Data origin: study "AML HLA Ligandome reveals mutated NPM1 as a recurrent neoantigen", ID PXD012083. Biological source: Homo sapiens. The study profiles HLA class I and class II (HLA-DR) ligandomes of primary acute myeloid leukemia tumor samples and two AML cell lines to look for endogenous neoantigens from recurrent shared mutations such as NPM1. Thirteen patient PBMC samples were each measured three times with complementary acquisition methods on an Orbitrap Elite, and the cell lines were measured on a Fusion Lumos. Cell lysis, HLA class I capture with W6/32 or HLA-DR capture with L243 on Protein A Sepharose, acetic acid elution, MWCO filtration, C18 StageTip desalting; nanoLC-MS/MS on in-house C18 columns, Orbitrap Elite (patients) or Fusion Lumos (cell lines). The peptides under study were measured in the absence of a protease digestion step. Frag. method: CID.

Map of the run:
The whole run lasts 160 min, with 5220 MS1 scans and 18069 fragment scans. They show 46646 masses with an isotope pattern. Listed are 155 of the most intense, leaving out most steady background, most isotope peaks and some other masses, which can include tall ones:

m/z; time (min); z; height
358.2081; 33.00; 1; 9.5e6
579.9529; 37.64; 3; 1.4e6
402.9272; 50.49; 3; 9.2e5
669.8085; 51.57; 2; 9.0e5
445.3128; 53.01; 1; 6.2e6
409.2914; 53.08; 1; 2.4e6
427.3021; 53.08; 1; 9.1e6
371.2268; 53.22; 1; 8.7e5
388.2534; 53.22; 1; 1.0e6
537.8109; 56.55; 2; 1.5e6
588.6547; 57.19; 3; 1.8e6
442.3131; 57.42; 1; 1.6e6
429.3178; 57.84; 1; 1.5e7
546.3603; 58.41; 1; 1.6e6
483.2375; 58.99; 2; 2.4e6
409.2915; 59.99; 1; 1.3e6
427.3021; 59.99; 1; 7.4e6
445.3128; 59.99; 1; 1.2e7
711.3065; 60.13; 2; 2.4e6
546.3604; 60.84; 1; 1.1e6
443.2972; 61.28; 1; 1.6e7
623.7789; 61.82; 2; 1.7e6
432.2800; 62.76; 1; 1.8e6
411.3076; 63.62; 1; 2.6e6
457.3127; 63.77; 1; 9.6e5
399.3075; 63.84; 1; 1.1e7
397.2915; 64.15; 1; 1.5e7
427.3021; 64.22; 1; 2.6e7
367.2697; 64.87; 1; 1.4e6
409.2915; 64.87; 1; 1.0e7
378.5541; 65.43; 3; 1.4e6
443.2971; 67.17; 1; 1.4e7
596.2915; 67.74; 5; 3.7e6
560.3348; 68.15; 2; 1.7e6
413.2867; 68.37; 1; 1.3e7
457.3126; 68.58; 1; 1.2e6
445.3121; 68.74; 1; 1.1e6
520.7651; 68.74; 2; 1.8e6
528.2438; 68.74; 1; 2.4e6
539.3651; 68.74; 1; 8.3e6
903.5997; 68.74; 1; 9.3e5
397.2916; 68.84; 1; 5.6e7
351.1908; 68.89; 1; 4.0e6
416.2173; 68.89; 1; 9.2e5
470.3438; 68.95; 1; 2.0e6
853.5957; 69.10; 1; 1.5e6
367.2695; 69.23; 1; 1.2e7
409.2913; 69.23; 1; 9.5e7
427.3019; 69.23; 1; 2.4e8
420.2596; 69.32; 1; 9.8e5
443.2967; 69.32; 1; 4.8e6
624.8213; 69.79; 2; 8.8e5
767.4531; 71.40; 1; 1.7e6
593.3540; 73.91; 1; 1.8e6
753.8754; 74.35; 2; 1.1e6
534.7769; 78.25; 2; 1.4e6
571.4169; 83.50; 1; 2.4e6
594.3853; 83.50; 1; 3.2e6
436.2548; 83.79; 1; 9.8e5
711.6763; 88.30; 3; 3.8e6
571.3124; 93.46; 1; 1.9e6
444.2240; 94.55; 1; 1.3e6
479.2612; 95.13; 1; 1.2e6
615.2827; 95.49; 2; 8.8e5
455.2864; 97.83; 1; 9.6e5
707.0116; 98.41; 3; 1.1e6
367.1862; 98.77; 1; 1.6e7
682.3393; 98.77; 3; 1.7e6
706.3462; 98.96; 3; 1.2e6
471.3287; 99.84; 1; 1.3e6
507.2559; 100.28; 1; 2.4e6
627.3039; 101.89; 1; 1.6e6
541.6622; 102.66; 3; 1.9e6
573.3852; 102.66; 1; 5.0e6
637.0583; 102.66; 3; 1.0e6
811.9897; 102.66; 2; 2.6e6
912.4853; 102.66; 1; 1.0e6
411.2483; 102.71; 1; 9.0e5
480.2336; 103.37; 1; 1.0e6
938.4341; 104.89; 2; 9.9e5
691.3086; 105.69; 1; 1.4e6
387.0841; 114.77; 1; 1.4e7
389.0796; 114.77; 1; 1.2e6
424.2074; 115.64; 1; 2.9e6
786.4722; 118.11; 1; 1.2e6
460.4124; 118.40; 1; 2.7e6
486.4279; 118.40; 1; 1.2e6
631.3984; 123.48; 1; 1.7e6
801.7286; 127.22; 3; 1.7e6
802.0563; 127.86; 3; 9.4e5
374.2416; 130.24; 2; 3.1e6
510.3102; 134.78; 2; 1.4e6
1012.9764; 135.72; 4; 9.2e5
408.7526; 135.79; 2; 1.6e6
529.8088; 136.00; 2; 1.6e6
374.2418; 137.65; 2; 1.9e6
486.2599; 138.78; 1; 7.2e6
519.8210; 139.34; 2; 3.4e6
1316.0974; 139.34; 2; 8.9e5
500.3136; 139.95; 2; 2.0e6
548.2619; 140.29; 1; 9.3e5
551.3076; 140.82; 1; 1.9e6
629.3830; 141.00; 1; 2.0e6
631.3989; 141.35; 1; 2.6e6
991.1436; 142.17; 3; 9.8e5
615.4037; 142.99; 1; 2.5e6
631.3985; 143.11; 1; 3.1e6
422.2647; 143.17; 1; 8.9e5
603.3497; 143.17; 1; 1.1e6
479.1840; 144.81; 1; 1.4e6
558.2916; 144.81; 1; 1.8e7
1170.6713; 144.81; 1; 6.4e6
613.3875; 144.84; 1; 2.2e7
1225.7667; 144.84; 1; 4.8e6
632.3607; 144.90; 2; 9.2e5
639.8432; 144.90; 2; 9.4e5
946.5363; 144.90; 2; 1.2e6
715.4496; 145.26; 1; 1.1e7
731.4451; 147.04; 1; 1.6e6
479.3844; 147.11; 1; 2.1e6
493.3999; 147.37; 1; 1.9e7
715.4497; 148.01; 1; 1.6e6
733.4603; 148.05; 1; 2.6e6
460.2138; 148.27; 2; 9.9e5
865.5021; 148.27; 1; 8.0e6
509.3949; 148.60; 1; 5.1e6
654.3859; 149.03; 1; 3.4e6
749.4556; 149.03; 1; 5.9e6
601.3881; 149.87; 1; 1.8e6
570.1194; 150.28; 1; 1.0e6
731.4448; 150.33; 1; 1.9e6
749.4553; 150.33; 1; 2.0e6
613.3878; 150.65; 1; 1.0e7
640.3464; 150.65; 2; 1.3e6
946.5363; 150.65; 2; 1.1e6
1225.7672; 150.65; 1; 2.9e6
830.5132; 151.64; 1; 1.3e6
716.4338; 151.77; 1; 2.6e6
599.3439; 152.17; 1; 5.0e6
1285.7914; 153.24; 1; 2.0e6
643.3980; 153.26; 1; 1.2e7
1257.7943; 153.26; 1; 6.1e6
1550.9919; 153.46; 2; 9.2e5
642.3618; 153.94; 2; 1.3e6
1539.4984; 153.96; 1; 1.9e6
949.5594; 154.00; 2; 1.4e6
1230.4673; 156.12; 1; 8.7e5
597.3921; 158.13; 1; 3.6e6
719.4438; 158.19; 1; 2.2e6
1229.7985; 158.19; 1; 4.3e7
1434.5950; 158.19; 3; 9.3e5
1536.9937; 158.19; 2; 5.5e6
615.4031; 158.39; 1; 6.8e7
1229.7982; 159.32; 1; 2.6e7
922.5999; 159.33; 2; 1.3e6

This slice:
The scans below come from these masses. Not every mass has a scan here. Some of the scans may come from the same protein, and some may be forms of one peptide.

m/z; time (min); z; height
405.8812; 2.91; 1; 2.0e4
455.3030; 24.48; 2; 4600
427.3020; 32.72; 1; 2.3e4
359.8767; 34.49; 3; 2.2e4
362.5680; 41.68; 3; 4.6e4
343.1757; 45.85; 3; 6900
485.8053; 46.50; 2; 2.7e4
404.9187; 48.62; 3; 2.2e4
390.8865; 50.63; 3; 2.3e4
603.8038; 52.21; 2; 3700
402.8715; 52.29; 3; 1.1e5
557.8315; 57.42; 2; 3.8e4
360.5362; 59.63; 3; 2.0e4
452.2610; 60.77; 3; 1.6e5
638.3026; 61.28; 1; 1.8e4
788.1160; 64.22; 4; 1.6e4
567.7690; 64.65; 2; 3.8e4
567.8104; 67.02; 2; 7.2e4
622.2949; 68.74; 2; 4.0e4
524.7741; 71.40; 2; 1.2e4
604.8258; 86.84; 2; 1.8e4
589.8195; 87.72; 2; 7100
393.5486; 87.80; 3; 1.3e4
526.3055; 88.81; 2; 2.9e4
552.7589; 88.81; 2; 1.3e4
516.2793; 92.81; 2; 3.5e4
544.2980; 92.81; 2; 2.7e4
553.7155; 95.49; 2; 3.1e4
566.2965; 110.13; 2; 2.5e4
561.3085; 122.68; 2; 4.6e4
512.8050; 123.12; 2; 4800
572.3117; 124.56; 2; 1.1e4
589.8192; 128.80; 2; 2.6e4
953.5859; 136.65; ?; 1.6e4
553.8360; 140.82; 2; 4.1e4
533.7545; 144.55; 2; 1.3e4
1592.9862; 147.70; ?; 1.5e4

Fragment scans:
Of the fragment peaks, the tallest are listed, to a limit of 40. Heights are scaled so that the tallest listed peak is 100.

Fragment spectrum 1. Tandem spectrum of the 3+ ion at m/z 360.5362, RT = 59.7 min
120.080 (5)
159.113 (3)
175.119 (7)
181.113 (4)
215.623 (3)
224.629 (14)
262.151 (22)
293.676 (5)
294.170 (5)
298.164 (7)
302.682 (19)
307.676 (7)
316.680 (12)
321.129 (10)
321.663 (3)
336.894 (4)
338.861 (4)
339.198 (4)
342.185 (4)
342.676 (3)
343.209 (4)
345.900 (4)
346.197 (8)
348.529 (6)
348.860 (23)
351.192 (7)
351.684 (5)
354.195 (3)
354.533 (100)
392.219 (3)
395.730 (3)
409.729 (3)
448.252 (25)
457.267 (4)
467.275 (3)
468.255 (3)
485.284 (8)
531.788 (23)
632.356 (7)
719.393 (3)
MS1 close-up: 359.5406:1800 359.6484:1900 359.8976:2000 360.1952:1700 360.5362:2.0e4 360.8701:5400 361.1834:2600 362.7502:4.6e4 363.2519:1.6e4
ID: QRLSFSVSR
P(correct): 0.99
Next best: none
From: Large ribosomal subunit protein mL43 (MRPL43, Q8N983)
Fragment annotation: Imm-F 120.080 | y1+ 175.119 | y3++ 181.113 | y4-H2O++ 215.623 | y4++ 224.629 | y2+ 262.151 | y5++ 298.164 | b5-H2O++ 307.676 | b5++ 316.680 | y3-H2O+ 343.209 | b6-H2O++ 351.192 | b6-NH3++ 351.684 | precursor-H2O+++ 354.533 | b7++ 409.729 | y4+ 448.252 | b4-H2O+ 467.275 | b4-NH3+ 468.255 | b4+ 485.284 | b5+ 632.356

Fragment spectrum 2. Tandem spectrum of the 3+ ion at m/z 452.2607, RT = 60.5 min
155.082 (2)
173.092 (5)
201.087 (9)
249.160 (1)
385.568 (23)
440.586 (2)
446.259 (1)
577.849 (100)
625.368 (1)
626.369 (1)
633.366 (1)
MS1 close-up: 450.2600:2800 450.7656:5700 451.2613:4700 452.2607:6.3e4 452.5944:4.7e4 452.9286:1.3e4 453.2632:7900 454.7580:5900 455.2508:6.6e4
ID: AEVARLLLEAQAA
P(correct): 0.60
Next best: none
From: Plectin (PLEC, Q15149), if the peptide is right
Fragment annotation: a2+ 173.092 | b2+ 201.087 | y11+++ 385.568 | precursor-H2O+++ 446.259 | y11++ 577.849 | b12++ 633.366

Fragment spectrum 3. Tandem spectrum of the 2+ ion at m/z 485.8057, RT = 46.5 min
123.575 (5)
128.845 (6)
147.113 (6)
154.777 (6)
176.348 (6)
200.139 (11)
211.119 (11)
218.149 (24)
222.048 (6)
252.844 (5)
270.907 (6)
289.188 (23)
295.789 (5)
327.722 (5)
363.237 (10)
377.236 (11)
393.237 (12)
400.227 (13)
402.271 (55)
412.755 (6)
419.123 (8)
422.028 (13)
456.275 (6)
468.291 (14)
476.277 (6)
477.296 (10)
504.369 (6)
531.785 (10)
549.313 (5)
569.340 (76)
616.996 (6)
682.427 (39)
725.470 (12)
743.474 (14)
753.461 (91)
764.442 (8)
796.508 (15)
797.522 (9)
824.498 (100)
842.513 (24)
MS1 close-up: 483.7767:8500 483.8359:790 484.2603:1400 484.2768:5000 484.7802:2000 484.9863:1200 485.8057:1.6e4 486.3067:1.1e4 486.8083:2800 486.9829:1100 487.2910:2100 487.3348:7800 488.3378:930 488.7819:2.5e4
ID: ARLVEIAAK
P(correct): 0.98
Next best: none
From: Peroxisomal acyl-coenzyme A oxidase 1 (ACOX1, Q15067)
Fragment annotation: y1+ 147.113 | y2-H2O+ 200.139 | b2-NH3+ 211.119 | y2+ 218.149 | y3+ 289.188 | y7-H2O++ 363.237 | b7++ 377.236 | y4+ 402.271 | b8++ 412.755 | precursor-NH3++ 477.296 | b5+ 569.340 | b6+ 682.427 | a7+ 725.470 | y7+ 743.474 | b7+ 753.461 | a8+ 796.508 | b8+ 824.498

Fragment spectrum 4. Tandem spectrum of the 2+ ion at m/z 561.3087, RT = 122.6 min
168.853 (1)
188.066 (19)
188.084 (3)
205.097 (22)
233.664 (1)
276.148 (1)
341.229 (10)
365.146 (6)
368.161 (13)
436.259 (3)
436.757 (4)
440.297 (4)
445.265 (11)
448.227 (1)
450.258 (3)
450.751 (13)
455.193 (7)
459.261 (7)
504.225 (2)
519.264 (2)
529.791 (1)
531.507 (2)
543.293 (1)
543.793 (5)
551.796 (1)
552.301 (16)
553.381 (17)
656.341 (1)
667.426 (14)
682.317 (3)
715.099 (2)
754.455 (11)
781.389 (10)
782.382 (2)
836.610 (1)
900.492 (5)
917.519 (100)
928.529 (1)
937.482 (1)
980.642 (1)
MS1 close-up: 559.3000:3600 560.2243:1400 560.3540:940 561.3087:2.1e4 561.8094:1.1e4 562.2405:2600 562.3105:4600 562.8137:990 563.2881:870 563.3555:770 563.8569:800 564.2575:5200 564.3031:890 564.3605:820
ID: ALRVLNSYW
P(correct): 0.99
Next best: none
From: Large ribosomal subunit protein eL15 (RPL15, P61313)
Fragment annotation: y1+ 205.097 | b3+ 341.229 | int NSY 365.146 | y2+ 368.161 | b4+ 440.297 | b8-H2O++ 450.258 | b8-NH3++ 450.751 | y3+ 455.193 | b8++ 459.261 | precursor-H2O++ 552.301 | b5+ 553.381 | b6+ 667.426 | y5+ 682.317 | b7+ 754.455 | y6+ 781.389 | b8-NH3+ 900.492 | b8+ 917.519 | y7+ 937.482

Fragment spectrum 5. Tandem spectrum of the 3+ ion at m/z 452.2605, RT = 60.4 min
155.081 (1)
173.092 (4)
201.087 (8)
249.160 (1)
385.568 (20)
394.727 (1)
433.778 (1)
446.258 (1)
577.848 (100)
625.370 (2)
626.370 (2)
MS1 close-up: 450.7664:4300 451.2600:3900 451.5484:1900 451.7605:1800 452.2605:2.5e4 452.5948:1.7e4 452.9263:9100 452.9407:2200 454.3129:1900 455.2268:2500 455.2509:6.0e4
ID: AEVARLLLEAQAA
P(correct): 0.60
Next best: none
From: Plectin (PLEC, Q15149), if the peptide is right
Fragment annotation: a2+ 173.092 | b2+ 201.087 | y11+++ 385.568 | b8++ 433.778 | precursor-H2O+++ 446.258 | y11++ 577.848

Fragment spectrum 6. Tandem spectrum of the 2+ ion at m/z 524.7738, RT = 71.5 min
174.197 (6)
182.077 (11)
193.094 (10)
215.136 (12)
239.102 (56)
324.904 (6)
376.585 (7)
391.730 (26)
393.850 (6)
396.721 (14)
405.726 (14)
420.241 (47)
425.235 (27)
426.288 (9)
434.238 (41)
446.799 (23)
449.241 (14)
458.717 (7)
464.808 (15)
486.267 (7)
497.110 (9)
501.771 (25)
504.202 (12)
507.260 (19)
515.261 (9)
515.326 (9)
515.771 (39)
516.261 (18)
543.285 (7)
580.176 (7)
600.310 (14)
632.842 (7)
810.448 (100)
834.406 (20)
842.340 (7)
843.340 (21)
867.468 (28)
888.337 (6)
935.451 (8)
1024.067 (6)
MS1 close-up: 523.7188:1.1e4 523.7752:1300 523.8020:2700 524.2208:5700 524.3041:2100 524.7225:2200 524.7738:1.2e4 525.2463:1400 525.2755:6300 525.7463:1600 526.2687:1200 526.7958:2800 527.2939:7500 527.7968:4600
ID: LTDRGGPLGY
P(correct): 0.99
Next best: none
From: ADAMTS-like protein 4 (ADAMTSL4, Q6UY14)
Fragment annotation: b2+ 215.136 | y2+ 239.102 | b8-H2O++ 396.721 | b8++ 405.726 | b9-H2O++ 425.235 | b9++ 434.238 | y4+ 449.241 | b4+ 486.267 | precursor-H2O++ 515.771 | precursor-NH3++ 516.261 | b5+ 543.285 | b6+ 600.310 | b8+ 810.448 | y8+ 834.406 | b9+ 867.468 | y9+ 935.451

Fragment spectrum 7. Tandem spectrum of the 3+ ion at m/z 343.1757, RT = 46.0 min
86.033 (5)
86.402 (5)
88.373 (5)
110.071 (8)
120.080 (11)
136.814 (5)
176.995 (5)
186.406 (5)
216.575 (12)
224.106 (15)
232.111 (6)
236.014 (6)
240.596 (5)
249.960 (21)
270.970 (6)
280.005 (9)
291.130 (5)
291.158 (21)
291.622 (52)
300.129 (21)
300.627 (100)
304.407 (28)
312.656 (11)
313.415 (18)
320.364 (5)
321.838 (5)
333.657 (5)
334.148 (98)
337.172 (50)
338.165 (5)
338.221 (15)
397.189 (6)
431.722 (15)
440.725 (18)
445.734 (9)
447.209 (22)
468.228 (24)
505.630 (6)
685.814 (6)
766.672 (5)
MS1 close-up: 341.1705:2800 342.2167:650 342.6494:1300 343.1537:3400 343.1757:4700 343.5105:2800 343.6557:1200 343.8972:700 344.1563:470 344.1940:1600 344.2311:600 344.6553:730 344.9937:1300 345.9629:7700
ID: HTAHIACKF
P(correct): 0.99
Next best: none
From: Elongation factor 1-alpha 1 (EEF1A1, P68104) (or a close relative)
Fragment annotation: Imm-H 110.071 | Imm-F 120.080 | b4++ 224.106 | y5++ 291.158 | precursor-H2O+++ 337.172 | y3+ 397.189 | b8++ 431.722 | y8++ 445.734 | b4+ 447.209 | y4+ 468.228

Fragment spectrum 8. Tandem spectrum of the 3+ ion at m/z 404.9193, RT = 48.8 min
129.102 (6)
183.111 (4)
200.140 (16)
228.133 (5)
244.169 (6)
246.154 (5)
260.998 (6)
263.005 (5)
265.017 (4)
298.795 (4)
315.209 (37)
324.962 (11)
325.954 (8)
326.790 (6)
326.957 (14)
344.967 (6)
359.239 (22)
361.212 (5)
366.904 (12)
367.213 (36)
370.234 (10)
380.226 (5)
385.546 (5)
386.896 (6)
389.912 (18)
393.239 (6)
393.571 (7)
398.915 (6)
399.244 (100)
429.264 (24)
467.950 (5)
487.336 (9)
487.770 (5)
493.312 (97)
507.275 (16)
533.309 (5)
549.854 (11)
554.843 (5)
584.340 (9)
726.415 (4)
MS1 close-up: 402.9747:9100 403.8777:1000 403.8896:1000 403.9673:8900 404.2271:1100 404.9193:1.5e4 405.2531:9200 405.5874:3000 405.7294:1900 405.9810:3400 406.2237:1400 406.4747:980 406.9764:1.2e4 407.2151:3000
ID: NLKVEAAKIAR
P(correct): 0.99
Next best: none
From: Rho GTPase-activating protein 25 (ARHGAP25, P42331)
Fragment annotation: a2+ 200.140 | b2+ 228.133 | y4++ 244.169 | y2+ 246.154 | y6++ 315.209 | y3+ 359.239 | y10+++ 366.904 | precursor-H2O+++ 398.915 | precursor-NH3+++ 399.244 | y8++ 429.264 | y4+ 487.336 | y9++ 493.312 | y10++ 549.854 | b5+ 584.340 | b7+ 726.415

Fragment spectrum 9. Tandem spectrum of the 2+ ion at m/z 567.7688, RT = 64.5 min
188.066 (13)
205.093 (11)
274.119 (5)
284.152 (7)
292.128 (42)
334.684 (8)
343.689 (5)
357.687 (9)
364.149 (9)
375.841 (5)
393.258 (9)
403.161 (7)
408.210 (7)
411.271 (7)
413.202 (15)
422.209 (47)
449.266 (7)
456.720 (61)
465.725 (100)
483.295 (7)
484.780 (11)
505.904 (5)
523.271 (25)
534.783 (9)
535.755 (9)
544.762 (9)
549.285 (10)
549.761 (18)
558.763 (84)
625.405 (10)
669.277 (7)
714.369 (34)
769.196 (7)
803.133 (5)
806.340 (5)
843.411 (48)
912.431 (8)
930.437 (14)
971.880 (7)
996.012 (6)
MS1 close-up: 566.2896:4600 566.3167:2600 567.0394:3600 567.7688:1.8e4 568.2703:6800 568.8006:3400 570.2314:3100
ID: RTAHTFESW
P(correct): 0.99
Next best: none
From: Protein Aster-A (GRAMD1A, Q96CP6)
Fragment annotation: y2-H2O+ 274.119 | b5++ 284.152 | y2+ 292.128 | b6++ 357.687 | int FES 364.149 | y3-H2O+ 403.161 | b7-H2O++ 413.202 | b7++ 422.209 | b8-H2O++ 456.720 | b8++ 465.725 | b5-H2O+ 549.285 | precursor-H2O++ 558.763 | y5+ 669.277 | b6+ 714.369 | y6+ 806.340 | b7+ 843.411 | b8-H2O+ 912.431 | b8+ 930.437

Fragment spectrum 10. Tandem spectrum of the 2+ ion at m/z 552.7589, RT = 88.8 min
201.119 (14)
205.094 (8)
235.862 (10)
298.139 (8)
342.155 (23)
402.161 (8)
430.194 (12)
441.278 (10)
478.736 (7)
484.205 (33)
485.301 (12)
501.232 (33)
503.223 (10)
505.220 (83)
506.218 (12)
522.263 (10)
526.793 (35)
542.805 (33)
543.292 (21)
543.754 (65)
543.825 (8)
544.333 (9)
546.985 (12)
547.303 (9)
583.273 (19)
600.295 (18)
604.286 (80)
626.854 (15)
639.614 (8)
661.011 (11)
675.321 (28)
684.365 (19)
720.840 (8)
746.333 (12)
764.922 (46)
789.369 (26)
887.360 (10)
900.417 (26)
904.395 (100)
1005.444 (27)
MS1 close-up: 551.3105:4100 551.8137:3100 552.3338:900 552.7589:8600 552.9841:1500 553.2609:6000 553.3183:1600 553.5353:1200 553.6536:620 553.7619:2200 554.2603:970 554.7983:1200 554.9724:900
ID: VTDNAVYHW
P(correct): 0.99
Next best: none
From: Clathrin heavy chain 1 (CLTC, Q00610)
Fragment annotation: b2+ 201.119 | y1+ 205.094 | b3-H2O+ 298.139 | y2+ 342.155 | int TDNA 402.161 | b4+ 430.194 | b5-NH3+ 484.205 | b5+ 501.232 | y8++ 503.223 | y3+ 505.220 | precursor-H2O++ 543.754 | b6-NH3+ 583.273 | b6+ 600.295 | y4+ 604.286 | y5+ 675.321 | b7-NH3+ 746.333 | y6+ 789.369 | y7-NH3+ 887.360 | b8+ 900.417 | y7+ 904.395 | y8+ 1005.444

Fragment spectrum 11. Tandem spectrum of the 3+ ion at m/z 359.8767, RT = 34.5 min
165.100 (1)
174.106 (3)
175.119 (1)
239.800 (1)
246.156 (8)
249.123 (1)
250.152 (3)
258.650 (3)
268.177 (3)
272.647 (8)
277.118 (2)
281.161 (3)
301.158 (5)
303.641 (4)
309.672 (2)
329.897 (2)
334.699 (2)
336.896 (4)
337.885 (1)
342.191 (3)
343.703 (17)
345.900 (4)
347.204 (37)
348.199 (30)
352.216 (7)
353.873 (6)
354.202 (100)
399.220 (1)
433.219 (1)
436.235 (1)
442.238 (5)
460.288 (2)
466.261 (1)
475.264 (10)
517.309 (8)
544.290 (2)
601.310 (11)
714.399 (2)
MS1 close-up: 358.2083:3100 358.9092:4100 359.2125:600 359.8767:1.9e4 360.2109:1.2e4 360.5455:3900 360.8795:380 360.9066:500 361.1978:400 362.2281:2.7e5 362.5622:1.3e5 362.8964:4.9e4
ID: KRFEGLTAR
P(correct): 0.99
Next best: none
From: Serine/threonine-protein kinase 38 (STK38, Q15208)
Fragment annotation: y3-H2O++ 165.100 | y3++ 174.106 | y1+ 175.119 | y2+ 246.156 | int FE-CO 249.123 | y5-H2O++ 250.152 | b2-NH3+ 268.177 | b4-NH3++ 272.647 | int FE 277.118 | b4++ 281.161 | b5-NH3++ 301.158 | b5++ 309.672 | y3+ 347.204 | precursor-H2O+++ 353.873 | precursor-NH3+++ 354.202 | int RFE 433.219 | y4+ 460.288 | y8-H2O++ 466.261 | y8++ 475.264 | y5+ 517.309 | b4-NH3+ 544.290 | b5-NH3+ 601.310 | b6-NH3+ 714.399

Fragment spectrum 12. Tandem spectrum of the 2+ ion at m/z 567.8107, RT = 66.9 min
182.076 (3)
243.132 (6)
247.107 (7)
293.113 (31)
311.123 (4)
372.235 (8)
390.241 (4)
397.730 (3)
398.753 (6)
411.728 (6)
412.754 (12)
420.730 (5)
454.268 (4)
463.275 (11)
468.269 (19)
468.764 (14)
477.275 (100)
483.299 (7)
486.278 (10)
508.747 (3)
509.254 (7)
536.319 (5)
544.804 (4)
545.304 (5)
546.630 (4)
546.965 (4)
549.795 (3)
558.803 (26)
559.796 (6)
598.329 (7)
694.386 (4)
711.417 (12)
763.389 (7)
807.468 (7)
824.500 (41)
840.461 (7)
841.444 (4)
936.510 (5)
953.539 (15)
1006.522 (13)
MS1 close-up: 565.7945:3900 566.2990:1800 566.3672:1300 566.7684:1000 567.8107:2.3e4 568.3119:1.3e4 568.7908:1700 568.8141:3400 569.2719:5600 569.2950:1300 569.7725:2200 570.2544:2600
ID: KSRPELLEY
P(correct): 0.99
Next best: none
From: E3 ubiquitin/ISG15 ligase TRIM25 (TRIM25, Q14258)
Fragment annotation: int EL 243.132 | y2-H2O+ 293.113 | y2+ 311.123 | b3+ 372.235 | b7++ 412.754 | b8-H2O++ 468.269 | b8-NH3++ 468.764 | b8++ 477.275 | precursor-H2O++ 558.803 | b5+ 598.329 | b6-NH3+ 694.386 | b6+ 711.417 | y6+ 763.389 | b7-NH3+ 807.468 | b7+ 824.500 | b8-NH3+ 936.510 | b8+ 953.539 | y8+ 1006.522

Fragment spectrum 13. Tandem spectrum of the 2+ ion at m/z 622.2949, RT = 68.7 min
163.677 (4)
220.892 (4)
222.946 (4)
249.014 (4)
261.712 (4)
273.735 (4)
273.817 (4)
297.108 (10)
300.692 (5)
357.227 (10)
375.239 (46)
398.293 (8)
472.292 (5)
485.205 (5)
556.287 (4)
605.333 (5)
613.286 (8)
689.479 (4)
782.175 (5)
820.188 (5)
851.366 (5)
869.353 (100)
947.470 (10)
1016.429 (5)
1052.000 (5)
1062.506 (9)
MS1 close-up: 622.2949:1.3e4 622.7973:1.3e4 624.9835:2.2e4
ID: KVFPGSTTEDY
P(correct): 0.99
Next best: none
From: Transcription intermediary factor 1-beta (TRIM28, Q13263)
Fragment annotation: y2+ 297.108 | b3-H2O+ 357.227 | b3+ 375.239 | b4+ 472.292 | precursor-H2O++ 613.286 | y8+ 869.353 | y9+ 1016.429 | b10+ 1062.506

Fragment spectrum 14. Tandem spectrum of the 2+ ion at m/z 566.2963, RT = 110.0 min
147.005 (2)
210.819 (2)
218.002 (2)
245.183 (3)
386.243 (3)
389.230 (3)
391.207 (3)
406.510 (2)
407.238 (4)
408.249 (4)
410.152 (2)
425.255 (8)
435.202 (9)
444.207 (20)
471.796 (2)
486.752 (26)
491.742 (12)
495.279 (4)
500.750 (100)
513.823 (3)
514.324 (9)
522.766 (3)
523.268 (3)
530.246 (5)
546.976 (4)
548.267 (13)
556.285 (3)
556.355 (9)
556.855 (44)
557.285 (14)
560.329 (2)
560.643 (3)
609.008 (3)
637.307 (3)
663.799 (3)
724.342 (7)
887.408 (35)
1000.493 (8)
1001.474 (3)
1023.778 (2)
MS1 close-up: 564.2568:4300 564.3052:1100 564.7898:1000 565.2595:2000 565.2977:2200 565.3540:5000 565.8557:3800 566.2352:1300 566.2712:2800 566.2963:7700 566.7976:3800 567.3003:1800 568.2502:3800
ID: M[+15.9949]RYVASYLL
P(correct): 0.99
Next best: none
From: Large ribosomal subunit protein P2 (RPLP2, P05387)
Fragment annotation: y2+ 245.183 | y3+ 408.249 | b7-H2O++ 435.202 | b7++ 444.207 | b8-H2O++ 491.742 | y4+ 495.279 | b8++ 500.750 | b4-H2O+ 548.267 | precursor-H2O++ 557.285 | b5+ 637.307 | b6+ 724.342 | b7+ 887.408 | b8+ 1000.493

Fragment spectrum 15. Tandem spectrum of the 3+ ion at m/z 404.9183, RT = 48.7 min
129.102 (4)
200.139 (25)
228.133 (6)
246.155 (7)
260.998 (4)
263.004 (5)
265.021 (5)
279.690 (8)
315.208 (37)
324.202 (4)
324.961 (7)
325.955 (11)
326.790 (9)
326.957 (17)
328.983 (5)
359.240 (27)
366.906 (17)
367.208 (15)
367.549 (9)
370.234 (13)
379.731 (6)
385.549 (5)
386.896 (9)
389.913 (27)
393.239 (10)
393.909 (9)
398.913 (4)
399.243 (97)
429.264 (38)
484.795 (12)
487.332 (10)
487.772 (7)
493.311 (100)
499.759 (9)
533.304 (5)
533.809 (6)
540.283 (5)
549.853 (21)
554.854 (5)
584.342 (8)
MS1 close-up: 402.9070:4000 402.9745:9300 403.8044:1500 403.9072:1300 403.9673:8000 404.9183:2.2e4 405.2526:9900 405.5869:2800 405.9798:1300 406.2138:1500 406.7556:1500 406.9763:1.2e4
The same precursor as scan 8 and at about the same time. The peaks in common include scan 8's y2+, y3+, y4+, y6++, y8++, y9++, y10++ and y10+++.
ID: NLKVEAAKIAR
P(correct): 0.99
Next best: none
From: Rho GTPase-activating protein 25 (ARHGAP25, P42331)
Fragment annotation: a2+ 200.139 | b2+ 228.133 | y2+ 246.155 | y5++ 279.690 | y6++ 315.208 | y3+ 359.240 | y10+++ 366.906 | y7++ 379.731 | precursor-H2O+++ 398.913 | precursor-NH3+++ 399.243 | y8++ 429.264 | y9-NH3++ 484.795 | y4+ 487.332 | y9++ 493.311 | y10++ 549.853 | b5+ 584.342

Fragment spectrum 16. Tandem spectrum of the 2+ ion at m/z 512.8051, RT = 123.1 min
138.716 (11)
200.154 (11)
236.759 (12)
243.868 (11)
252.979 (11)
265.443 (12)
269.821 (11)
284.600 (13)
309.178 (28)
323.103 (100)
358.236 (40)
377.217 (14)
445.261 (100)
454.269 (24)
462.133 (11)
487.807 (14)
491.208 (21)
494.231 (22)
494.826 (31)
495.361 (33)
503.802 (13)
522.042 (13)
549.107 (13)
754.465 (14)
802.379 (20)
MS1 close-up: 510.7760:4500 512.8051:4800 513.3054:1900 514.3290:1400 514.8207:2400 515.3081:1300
ID: no peptide assigned

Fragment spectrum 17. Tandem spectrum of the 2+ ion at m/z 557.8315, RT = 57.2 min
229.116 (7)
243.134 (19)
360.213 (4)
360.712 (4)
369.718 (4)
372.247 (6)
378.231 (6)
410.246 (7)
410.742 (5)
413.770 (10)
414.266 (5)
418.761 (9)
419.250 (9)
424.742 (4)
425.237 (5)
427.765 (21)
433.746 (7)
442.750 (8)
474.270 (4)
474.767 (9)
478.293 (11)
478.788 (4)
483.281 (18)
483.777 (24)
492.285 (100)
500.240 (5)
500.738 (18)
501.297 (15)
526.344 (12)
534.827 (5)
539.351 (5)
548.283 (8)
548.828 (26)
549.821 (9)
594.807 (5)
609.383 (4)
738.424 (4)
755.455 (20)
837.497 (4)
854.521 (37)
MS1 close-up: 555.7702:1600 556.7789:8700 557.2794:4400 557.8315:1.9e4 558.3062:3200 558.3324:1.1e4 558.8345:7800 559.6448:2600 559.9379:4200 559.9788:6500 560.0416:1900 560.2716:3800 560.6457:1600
ID: KRLQTQVEL
P(correct): 0.99
Next best: none
From: Switch-associated protein 70 (SWAP70, Q9UH65)
Fragment annotation: y2-H2O+ 243.134 | y3+ 360.213 | b6-NH3++ 369.718 | b6++ 378.231 | b7-H2O++ 418.761 | b7-NH3++ 419.250 | b7++ 427.765 | b8-H2O++ 483.281 | b8-NH3++ 483.777 | b8++ 492.285 | b4+ 526.344 | precursor-H2O++ 548.828 | b5-H2O+ 609.383 | b6-NH3+ 738.424 | b6+ 755.455 | b7-NH3+ 837.497 | b7+ 854.521

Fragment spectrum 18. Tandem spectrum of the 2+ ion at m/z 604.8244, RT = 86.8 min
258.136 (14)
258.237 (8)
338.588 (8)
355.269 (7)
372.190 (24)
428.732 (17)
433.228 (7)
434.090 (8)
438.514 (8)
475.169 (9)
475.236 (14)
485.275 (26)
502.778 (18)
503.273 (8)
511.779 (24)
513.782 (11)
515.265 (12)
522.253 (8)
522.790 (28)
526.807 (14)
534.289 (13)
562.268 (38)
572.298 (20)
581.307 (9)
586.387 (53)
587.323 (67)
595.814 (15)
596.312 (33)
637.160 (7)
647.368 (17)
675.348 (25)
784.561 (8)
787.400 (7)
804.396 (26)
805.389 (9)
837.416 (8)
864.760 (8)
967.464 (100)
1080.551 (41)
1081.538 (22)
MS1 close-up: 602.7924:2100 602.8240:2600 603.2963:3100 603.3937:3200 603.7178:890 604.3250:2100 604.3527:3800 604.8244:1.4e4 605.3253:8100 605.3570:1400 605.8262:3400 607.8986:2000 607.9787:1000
ID: KIYEISNRW
P(correct): 0.99
Next best: none
From: Exosome complex component 10 (EXOSC10, Q01780)
Fragment annotation: y3+ 475.236 | b8++ 502.778 | b4+ 534.289 | y4+ 562.268 | precursor-H2O++ 595.814 | precursor-NH3++ 596.312 | b5+ 647.368 | y5+ 675.348 | y6+ 804.396 | y7+ 967.464 | y8+ 1080.551

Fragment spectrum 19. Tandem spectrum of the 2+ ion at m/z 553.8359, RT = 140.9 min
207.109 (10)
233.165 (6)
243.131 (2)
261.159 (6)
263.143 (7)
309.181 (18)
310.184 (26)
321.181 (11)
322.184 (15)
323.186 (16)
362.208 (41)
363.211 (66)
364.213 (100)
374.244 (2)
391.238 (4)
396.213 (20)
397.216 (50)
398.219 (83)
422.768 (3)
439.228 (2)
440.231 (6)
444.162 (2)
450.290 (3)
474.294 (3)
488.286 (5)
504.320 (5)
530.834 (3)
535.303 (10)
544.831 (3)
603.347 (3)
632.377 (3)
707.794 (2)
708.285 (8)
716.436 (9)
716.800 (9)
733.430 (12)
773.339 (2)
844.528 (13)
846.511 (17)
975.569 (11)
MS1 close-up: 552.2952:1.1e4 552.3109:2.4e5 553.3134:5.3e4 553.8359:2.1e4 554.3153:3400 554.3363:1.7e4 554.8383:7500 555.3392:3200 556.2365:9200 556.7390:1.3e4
ID: FLITQLKML
P(correct): 0.99
Next best: none
From: ATP synthase F(0) complex subunit 8 (MT-ATP8, P03928)
Fragment annotation: a2+ 233.165 | b2+ 261.159 | y2+ 263.143 | b3+ 374.244 | y3+ 391.238 | b7++ 422.768 | b8++ 488.286 | y4+ 504.320 | precursor-H2O++ 544.831 | b5+ 603.347 | y5+ 632.377 | b6+ 716.436 | y6+ 733.430 | b7+ 844.528 | y7+ 846.511 | b8+ 975.569

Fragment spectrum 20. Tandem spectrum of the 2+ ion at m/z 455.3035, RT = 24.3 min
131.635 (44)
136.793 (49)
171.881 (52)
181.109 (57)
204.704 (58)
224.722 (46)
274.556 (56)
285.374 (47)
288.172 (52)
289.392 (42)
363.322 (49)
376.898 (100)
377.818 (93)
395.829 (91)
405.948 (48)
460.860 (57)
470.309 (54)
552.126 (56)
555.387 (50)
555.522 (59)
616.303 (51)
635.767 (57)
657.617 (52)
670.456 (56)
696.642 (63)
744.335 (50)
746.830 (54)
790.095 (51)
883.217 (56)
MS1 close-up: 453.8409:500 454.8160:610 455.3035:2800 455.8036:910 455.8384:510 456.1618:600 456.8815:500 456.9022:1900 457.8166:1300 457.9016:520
ID: not identified

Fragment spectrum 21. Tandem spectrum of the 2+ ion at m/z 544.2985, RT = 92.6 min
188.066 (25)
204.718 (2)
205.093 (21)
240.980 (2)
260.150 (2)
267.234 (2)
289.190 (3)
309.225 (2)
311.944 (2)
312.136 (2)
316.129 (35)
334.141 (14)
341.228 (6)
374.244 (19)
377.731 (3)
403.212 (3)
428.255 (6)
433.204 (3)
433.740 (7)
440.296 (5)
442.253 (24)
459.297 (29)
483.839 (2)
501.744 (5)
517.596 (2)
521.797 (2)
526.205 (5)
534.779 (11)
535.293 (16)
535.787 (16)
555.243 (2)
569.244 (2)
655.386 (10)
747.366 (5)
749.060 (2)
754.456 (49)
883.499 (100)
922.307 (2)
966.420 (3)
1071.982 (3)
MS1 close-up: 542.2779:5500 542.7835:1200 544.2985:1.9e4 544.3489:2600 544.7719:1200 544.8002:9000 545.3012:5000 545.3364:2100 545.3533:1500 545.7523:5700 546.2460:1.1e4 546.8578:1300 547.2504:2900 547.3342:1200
ID: IARVTNVEW
P(correct): 0.99
Next best: none
From: Apoptosis-associated speck-like protein containing a CARD (PYCARD, Q9ULZ3)
Fragment annotation: y1+ 205.093 | y2-H2O+ 316.129 | y2+ 334.141 | b3+ 341.228 | b7++ 377.731 | y3+ 433.204 | b8-NH3++ 433.740 | b4+ 440.296 | b8++ 442.253 | precursor-H2O++ 535.293 | precursor-NH3++ 535.787 | b6+ 655.386 | y6+ 747.366 | b7+ 754.456 | b8+ 883.499

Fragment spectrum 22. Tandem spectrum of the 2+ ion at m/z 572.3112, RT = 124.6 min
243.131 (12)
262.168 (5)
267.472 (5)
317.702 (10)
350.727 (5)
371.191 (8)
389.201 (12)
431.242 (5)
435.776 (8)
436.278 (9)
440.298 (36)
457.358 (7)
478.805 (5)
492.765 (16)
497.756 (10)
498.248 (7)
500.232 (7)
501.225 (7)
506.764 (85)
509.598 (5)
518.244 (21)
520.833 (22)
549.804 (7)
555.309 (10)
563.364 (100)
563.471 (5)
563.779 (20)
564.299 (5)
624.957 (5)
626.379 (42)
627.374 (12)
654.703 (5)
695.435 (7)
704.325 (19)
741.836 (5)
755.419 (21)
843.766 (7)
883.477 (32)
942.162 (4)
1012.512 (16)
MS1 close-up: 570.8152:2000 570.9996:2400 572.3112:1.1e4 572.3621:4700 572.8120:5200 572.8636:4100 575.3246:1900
ID: GRLLWEQEL
P(correct): 0.99
Next best: none
From: Actin nucleation-promoting factor WAS (WAS, P42768)
Fragment annotation: y2-H2O+ 243.131 | y3-H2O+ 371.191 | y3+ 389.201 | b4+ 440.298 | b8-H2O++ 497.756 | b8-NH3++ 498.248 | y4-H2O+ 500.232 | y4-NH3+ 501.225 | b8++ 506.764 | y4+ 518.244 | b5+ 626.379 | y5+ 704.325 | b6+ 755.419 | b7+ 883.477 | b8+ 1012.512

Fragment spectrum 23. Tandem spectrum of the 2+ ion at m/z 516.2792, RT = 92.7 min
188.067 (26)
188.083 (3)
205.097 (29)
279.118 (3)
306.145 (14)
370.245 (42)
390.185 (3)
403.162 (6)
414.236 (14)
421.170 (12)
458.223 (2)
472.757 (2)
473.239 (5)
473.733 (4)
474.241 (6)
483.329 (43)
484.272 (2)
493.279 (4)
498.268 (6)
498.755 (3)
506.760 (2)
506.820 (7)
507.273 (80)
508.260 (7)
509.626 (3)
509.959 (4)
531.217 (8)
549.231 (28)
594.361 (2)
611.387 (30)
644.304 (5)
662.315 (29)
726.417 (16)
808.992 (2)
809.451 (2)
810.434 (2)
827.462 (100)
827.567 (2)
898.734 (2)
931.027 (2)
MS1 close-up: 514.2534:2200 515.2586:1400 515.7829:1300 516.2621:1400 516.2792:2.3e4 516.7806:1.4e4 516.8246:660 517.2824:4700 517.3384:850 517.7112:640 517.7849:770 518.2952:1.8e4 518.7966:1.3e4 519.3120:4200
ID: KAGIIQDTW
P(correct): 0.99
Next best: none
From: Ribosome-binding protein 1 (RRBP1, Q9P2E9)
Fragment annotation: y1+ 205.097 | y2+ 306.145 | b4+ 370.245 | y3-H2O+ 403.162 | b8++ 414.236 | y3+ 421.170 | int IQDT 458.223 | b5+ 483.329 | precursor-H2O++ 507.273 | y4-H2O+ 531.217 | y4+ 549.231 | b6-NH3+ 594.361 | b6+ 611.387 | y5-H2O+ 644.304 | y5+ 662.315 | b7+ 726.417 | b8-H2O+ 809.451 | b8-NH3+ 810.434 | b8+ 827.462

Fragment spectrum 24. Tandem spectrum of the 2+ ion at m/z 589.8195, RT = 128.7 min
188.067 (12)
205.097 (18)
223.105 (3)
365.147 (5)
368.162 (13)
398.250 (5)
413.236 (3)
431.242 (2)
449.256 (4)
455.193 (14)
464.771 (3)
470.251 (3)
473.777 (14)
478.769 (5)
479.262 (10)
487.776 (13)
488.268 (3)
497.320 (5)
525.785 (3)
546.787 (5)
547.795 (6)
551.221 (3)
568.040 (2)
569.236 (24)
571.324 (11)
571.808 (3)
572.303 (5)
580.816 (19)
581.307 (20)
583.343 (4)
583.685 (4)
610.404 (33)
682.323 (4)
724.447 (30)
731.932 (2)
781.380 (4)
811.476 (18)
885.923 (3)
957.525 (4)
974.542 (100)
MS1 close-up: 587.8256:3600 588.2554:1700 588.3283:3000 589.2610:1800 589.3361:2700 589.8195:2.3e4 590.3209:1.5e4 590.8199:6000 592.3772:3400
Against scan 4, the neutral mass is about 57.02 Da heavier. The peaks in common include scan 4's y1+, y2+, y3+, y5+ and y6+. Shifted by that mass: that scan's b3+ to 398.250 (b4+ here), b4+ to 497.320 (b5+ here), b5+ to 610.404 (b6+ here), b6+ to 724.447 (b7+ here), b7+ to 811.476 (b8+ here).
ID: GALRVLNSYW
P(correct): 0.99
Next best: none
From: Large ribosomal subunit protein eL15 (RPL15, P61313)
Fragment annotation: y1+ 205.097 | int NSY 365.147 | y2+ 368.162 | b4+ 398.250 | y3+ 455.193 | b9-H2O++ 478.769 | b9-NH3++ 479.262 | b9++ 487.776 | b5+ 497.320 | y8++ 525.785 | y4-H2O+ 551.221 | y4+ 569.236 | precursor-H2O++ 580.816 | precursor-NH3++ 581.307 | b6+ 610.404 | y5+ 682.323 | b7+ 724.447 | y6+ 781.380 | b8+ 811.476 | b9-NH3+ 957.525 | b9+ 974.542

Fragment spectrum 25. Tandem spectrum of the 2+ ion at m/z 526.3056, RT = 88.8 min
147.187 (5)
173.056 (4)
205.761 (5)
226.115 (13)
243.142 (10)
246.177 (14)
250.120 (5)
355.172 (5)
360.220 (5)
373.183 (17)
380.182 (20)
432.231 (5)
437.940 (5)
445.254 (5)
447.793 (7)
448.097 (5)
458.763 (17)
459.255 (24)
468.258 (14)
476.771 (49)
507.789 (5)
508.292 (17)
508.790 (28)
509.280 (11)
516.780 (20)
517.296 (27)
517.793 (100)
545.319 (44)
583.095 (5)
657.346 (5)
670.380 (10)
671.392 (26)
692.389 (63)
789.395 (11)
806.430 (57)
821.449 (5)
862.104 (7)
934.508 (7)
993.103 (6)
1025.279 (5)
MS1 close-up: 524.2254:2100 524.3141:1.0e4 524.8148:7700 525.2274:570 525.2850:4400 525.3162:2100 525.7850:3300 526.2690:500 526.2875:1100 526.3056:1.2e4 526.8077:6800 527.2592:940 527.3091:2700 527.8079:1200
ID: GRAFLFNKV
P(correct): 0.99
Next best: none
From: Protein yippee-like 5 (YPEL5, P62699)
Fragment annotation: int NK 243.142 | y2+ 246.177 | y3+ 360.220 | b4+ 432.231 | b8-H2O++ 458.763 | b8-NH3++ 459.255 | precursor-H2O++ 517.296 | precursor-NH3++ 517.793 | b5+ 545.319 | b6+ 692.389 | b7-NH3+ 789.395 | b7+ 806.430 | y7-NH3+ 821.449 | b8+ 934.508

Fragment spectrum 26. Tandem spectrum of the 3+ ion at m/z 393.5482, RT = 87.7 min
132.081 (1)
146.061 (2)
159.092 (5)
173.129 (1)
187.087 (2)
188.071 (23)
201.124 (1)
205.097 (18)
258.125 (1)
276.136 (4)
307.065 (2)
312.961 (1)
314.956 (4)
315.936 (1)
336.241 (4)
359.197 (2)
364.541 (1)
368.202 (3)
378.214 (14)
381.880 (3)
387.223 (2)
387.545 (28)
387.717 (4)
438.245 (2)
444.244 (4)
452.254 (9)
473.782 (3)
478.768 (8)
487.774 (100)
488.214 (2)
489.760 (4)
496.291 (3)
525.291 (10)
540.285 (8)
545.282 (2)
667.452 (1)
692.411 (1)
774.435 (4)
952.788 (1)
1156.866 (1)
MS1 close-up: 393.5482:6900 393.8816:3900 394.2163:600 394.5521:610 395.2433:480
ID: VTKDGRVFAW
P(correct): 0.99
Next best: none
From: Regulator of chromosome condensation (RCC1, P18754)
Fragment annotation: Imm-W 159.092 | a2+ 173.129 | y1-H2O+ 187.087 | b2+ 201.124 | y1+ 205.097 | y2-H2O+ 258.125 | y2+ 276.136 | y6++ 368.202 | precursor-H2O+++ 387.545 | b4+ 444.244 | b8++ 452.254 | b9-H2O++ 478.768 | b9++ 487.774 | y8++ 489.760 | y9++ 540.285

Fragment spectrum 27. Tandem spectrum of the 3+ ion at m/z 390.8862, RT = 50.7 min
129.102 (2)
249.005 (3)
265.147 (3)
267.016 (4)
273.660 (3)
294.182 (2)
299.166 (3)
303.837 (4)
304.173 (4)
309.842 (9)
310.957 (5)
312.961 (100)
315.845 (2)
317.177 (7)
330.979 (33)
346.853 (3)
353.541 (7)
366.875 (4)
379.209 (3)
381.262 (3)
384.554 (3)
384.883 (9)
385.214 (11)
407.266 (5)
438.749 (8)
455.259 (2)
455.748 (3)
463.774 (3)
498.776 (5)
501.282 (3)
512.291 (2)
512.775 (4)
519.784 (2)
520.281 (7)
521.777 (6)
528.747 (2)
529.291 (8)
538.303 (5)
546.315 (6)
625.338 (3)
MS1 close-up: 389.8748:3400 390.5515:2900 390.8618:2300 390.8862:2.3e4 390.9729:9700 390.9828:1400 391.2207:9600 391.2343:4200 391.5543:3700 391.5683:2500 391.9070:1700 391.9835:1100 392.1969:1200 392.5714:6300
ID: FRNKSMLFK
P(correct): 0.99
Next best: none
From: NADH dehydrogenase [ubiquinone] 1 beta subcomplex subunit 1 (NDUFB1, O75438)
Fragment annotation: y1-H2O+ 129.102 | b4-NH3++ 265.147 | b4++ 273.660 | y2+ 294.182 | b2+ 304.173 | b5++ 317.177 | precursor-H2O+++ 384.883 | precursor-NH3+++ 385.214 | y3+ 407.266 | y8++ 512.291 | b8++ 512.775 | b4-NH3+ 529.291 | y4+ 538.303 | b4+ 546.315 | y5+ 625.338

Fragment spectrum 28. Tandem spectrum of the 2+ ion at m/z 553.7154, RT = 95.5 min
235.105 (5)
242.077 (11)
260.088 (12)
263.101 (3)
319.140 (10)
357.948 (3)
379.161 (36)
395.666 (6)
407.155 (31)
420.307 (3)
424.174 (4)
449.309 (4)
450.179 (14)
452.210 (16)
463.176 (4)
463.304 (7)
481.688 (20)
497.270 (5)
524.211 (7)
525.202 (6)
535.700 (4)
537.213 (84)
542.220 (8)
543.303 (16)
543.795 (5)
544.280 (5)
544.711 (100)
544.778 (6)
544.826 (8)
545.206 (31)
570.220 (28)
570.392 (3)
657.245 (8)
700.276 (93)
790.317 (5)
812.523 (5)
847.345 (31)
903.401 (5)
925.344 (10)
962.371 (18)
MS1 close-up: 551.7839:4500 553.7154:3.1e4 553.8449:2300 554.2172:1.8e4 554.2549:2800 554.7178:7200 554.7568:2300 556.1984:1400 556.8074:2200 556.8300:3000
ID: GSDFYSMHY
P(correct): 0.99
Next best: none
From: Archaemetzincin-2 (AMZ2, Q86W34)
Fragment annotation: b3-H2O+ 242.077 | b3+ 260.088 | int DF 263.101 | y2+ 319.140 | a4+ 379.161 | b4+ 407.155 | y6++ 424.174 | y3+ 450.179 | b8++ 463.176 | y7++ 481.688 | y8++ 525.202 | y4+ 537.213 | a5+ 542.220 | precursor-H2O++ 544.711 | precursor-NH3++ 545.206 | b5+ 570.220 | b6+ 657.245 | y5+ 700.276 | y6+ 847.345 | b8+ 925.344 | y7+ 962.371

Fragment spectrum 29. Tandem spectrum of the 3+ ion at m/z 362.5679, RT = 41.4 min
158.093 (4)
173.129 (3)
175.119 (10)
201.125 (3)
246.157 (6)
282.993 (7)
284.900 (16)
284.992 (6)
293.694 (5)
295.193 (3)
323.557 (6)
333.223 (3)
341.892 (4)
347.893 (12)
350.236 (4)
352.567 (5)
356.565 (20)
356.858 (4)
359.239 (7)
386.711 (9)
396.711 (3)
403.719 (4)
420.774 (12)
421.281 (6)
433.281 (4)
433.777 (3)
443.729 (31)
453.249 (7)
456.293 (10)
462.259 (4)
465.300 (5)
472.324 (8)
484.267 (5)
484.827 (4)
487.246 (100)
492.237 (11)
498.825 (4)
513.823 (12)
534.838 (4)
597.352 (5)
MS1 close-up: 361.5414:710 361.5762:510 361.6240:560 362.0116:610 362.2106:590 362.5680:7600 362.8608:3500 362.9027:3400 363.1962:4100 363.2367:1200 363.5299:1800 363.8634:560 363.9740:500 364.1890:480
ID: RRTSLILAR
P(correct): 0.55
Next best: RIRVTTIAR [0.45]
From: Necdin (NDN, Q99608), if the peptide is right
Fragment annotation under the best match: y1-NH3+ 158.093 | y1+ 175.119 | y2+ 246.157 | precursor-H2O+++ 356.565 | y3+ 359.239 | b7++ 420.774 | b8++ 456.293 | y8++ 465.300 | y4+ 472.324 | b4-NH3+ 484.267 | b5-NH3+ 597.352

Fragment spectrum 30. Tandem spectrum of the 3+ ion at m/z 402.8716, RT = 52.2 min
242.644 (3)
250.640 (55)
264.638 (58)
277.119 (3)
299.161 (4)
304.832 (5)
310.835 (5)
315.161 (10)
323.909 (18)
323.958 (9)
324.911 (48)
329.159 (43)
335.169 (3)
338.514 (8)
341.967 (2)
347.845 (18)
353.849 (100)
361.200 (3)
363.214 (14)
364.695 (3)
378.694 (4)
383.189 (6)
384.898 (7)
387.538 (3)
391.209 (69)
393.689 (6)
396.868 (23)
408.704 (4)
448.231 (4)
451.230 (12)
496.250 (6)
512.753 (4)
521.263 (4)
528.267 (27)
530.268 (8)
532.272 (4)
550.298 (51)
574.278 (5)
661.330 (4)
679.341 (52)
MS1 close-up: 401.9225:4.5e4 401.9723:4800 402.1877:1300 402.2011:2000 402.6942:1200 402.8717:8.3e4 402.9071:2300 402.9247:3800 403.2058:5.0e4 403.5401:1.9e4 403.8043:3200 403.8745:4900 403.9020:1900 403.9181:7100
ID: RSFHEVREF
P(correct): 0.99
Next best: none
From: GTP-binding protein Rit1 (RIT1, Q92963)
Fragment annotation: b4++ 264.638 | y2-H2O+ 277.119 | b5++ 329.159 | a3+ 363.214 | b6++ 378.694 | b3+ 391.209 | precursor-H2O+++ 396.868 | y6++ 408.704 | b7-NH3++ 448.231 | y3+ 451.230 | b8-NH3++ 512.753 | b8++ 521.263 | b4+ 528.267 | y4+ 550.298 | y5-H2O+ 661.330 | y5+ 679.341

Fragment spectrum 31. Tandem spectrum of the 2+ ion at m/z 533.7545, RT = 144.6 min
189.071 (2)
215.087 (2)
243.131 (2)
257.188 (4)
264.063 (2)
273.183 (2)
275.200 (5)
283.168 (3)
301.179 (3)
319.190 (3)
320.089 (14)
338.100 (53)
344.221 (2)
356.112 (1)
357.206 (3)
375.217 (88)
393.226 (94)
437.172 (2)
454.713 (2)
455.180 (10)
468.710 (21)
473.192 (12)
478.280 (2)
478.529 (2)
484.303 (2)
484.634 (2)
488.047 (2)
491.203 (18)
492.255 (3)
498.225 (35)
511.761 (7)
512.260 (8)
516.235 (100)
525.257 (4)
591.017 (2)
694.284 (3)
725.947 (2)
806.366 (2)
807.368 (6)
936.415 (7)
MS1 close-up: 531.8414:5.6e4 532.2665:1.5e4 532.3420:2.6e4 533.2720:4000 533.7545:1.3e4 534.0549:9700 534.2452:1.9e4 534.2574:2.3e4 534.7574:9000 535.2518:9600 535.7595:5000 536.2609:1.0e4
ID: no reliable match

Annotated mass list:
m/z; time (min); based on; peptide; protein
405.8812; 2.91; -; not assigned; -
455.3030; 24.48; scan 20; not assigned; -
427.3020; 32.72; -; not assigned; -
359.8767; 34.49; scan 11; KRFEGLTAR; STK38
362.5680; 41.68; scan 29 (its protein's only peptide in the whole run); RRTSLILAR (uncertain); NDN, if the peptide is right (rests on one peptide)
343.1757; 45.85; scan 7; HTAHIACKF; EEF1A1 (or a close relative)
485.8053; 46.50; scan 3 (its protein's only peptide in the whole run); ARLVEIAAK; ACOX1 (rests on one peptide)
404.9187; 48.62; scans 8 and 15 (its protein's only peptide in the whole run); NLKVEAAKIAR; ARHGAP25 (rests on one peptide)
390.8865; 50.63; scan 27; FRNKSMLFK; NDUFB1
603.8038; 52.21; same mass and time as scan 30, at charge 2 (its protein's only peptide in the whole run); RSFHEVREF; RIT1 (rests on one peptide)
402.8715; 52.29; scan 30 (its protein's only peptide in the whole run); RSFHEVREF; RIT1 (rests on one peptide)
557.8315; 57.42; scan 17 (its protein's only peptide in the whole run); KRLQTQVEL; SWAP70 (rests on one peptide)
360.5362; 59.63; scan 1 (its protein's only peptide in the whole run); QRLSFSVSR; MRPL43 (rests on one peptide)
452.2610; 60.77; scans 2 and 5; AEVARLLLEAQAA (uncertain); PLEC, if the peptide is right
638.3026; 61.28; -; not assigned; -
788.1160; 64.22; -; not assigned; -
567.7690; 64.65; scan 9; RTAHTFESW; GRAMD1A
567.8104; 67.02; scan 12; KSRPELLEY; TRIM25
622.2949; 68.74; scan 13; KVFPGSTTEDY; TRIM28
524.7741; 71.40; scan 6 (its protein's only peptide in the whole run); LTDRGGPLGY; ADAMTSL4 (rests on one peptide)
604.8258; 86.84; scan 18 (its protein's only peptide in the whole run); KIYEISNRW; EXOSC10 (rests on one peptide)
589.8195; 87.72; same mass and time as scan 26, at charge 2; VTKDGRVFAW; RCC1
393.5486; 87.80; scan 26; VTKDGRVFAW; RCC1
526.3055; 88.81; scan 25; GRAFLFNKV; YPEL5
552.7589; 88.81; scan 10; VTDNAVYHW; CLTC
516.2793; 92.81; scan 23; KAGIIQDTW; RRBP1
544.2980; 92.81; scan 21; IARVTNVEW; PYCARD
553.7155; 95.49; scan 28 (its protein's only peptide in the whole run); GSDFYSMHY; AMZ2 (rests on one peptide)
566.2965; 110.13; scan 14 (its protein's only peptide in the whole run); M[+15.9949]RYVASYLL; RPLP2 (rests on one peptide)
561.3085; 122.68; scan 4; ALRVLNSYW; RPL15
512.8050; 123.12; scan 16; not assigned; -
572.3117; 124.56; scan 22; GRLLWEQEL; WAS
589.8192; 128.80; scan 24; GALRVLNSYW; RPL15
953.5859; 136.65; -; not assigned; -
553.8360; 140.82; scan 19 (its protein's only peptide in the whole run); FLITQLKML; MT-ATP8 (rests on one peptide)
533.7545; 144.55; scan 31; not assigned; -
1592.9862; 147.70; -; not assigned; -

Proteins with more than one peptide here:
- Scans 4 and 24: 2 peptides of Large ribosomal subunit protein eL15 (RPL15, P61313). These scans cover residues 111-120 of its 204 residues.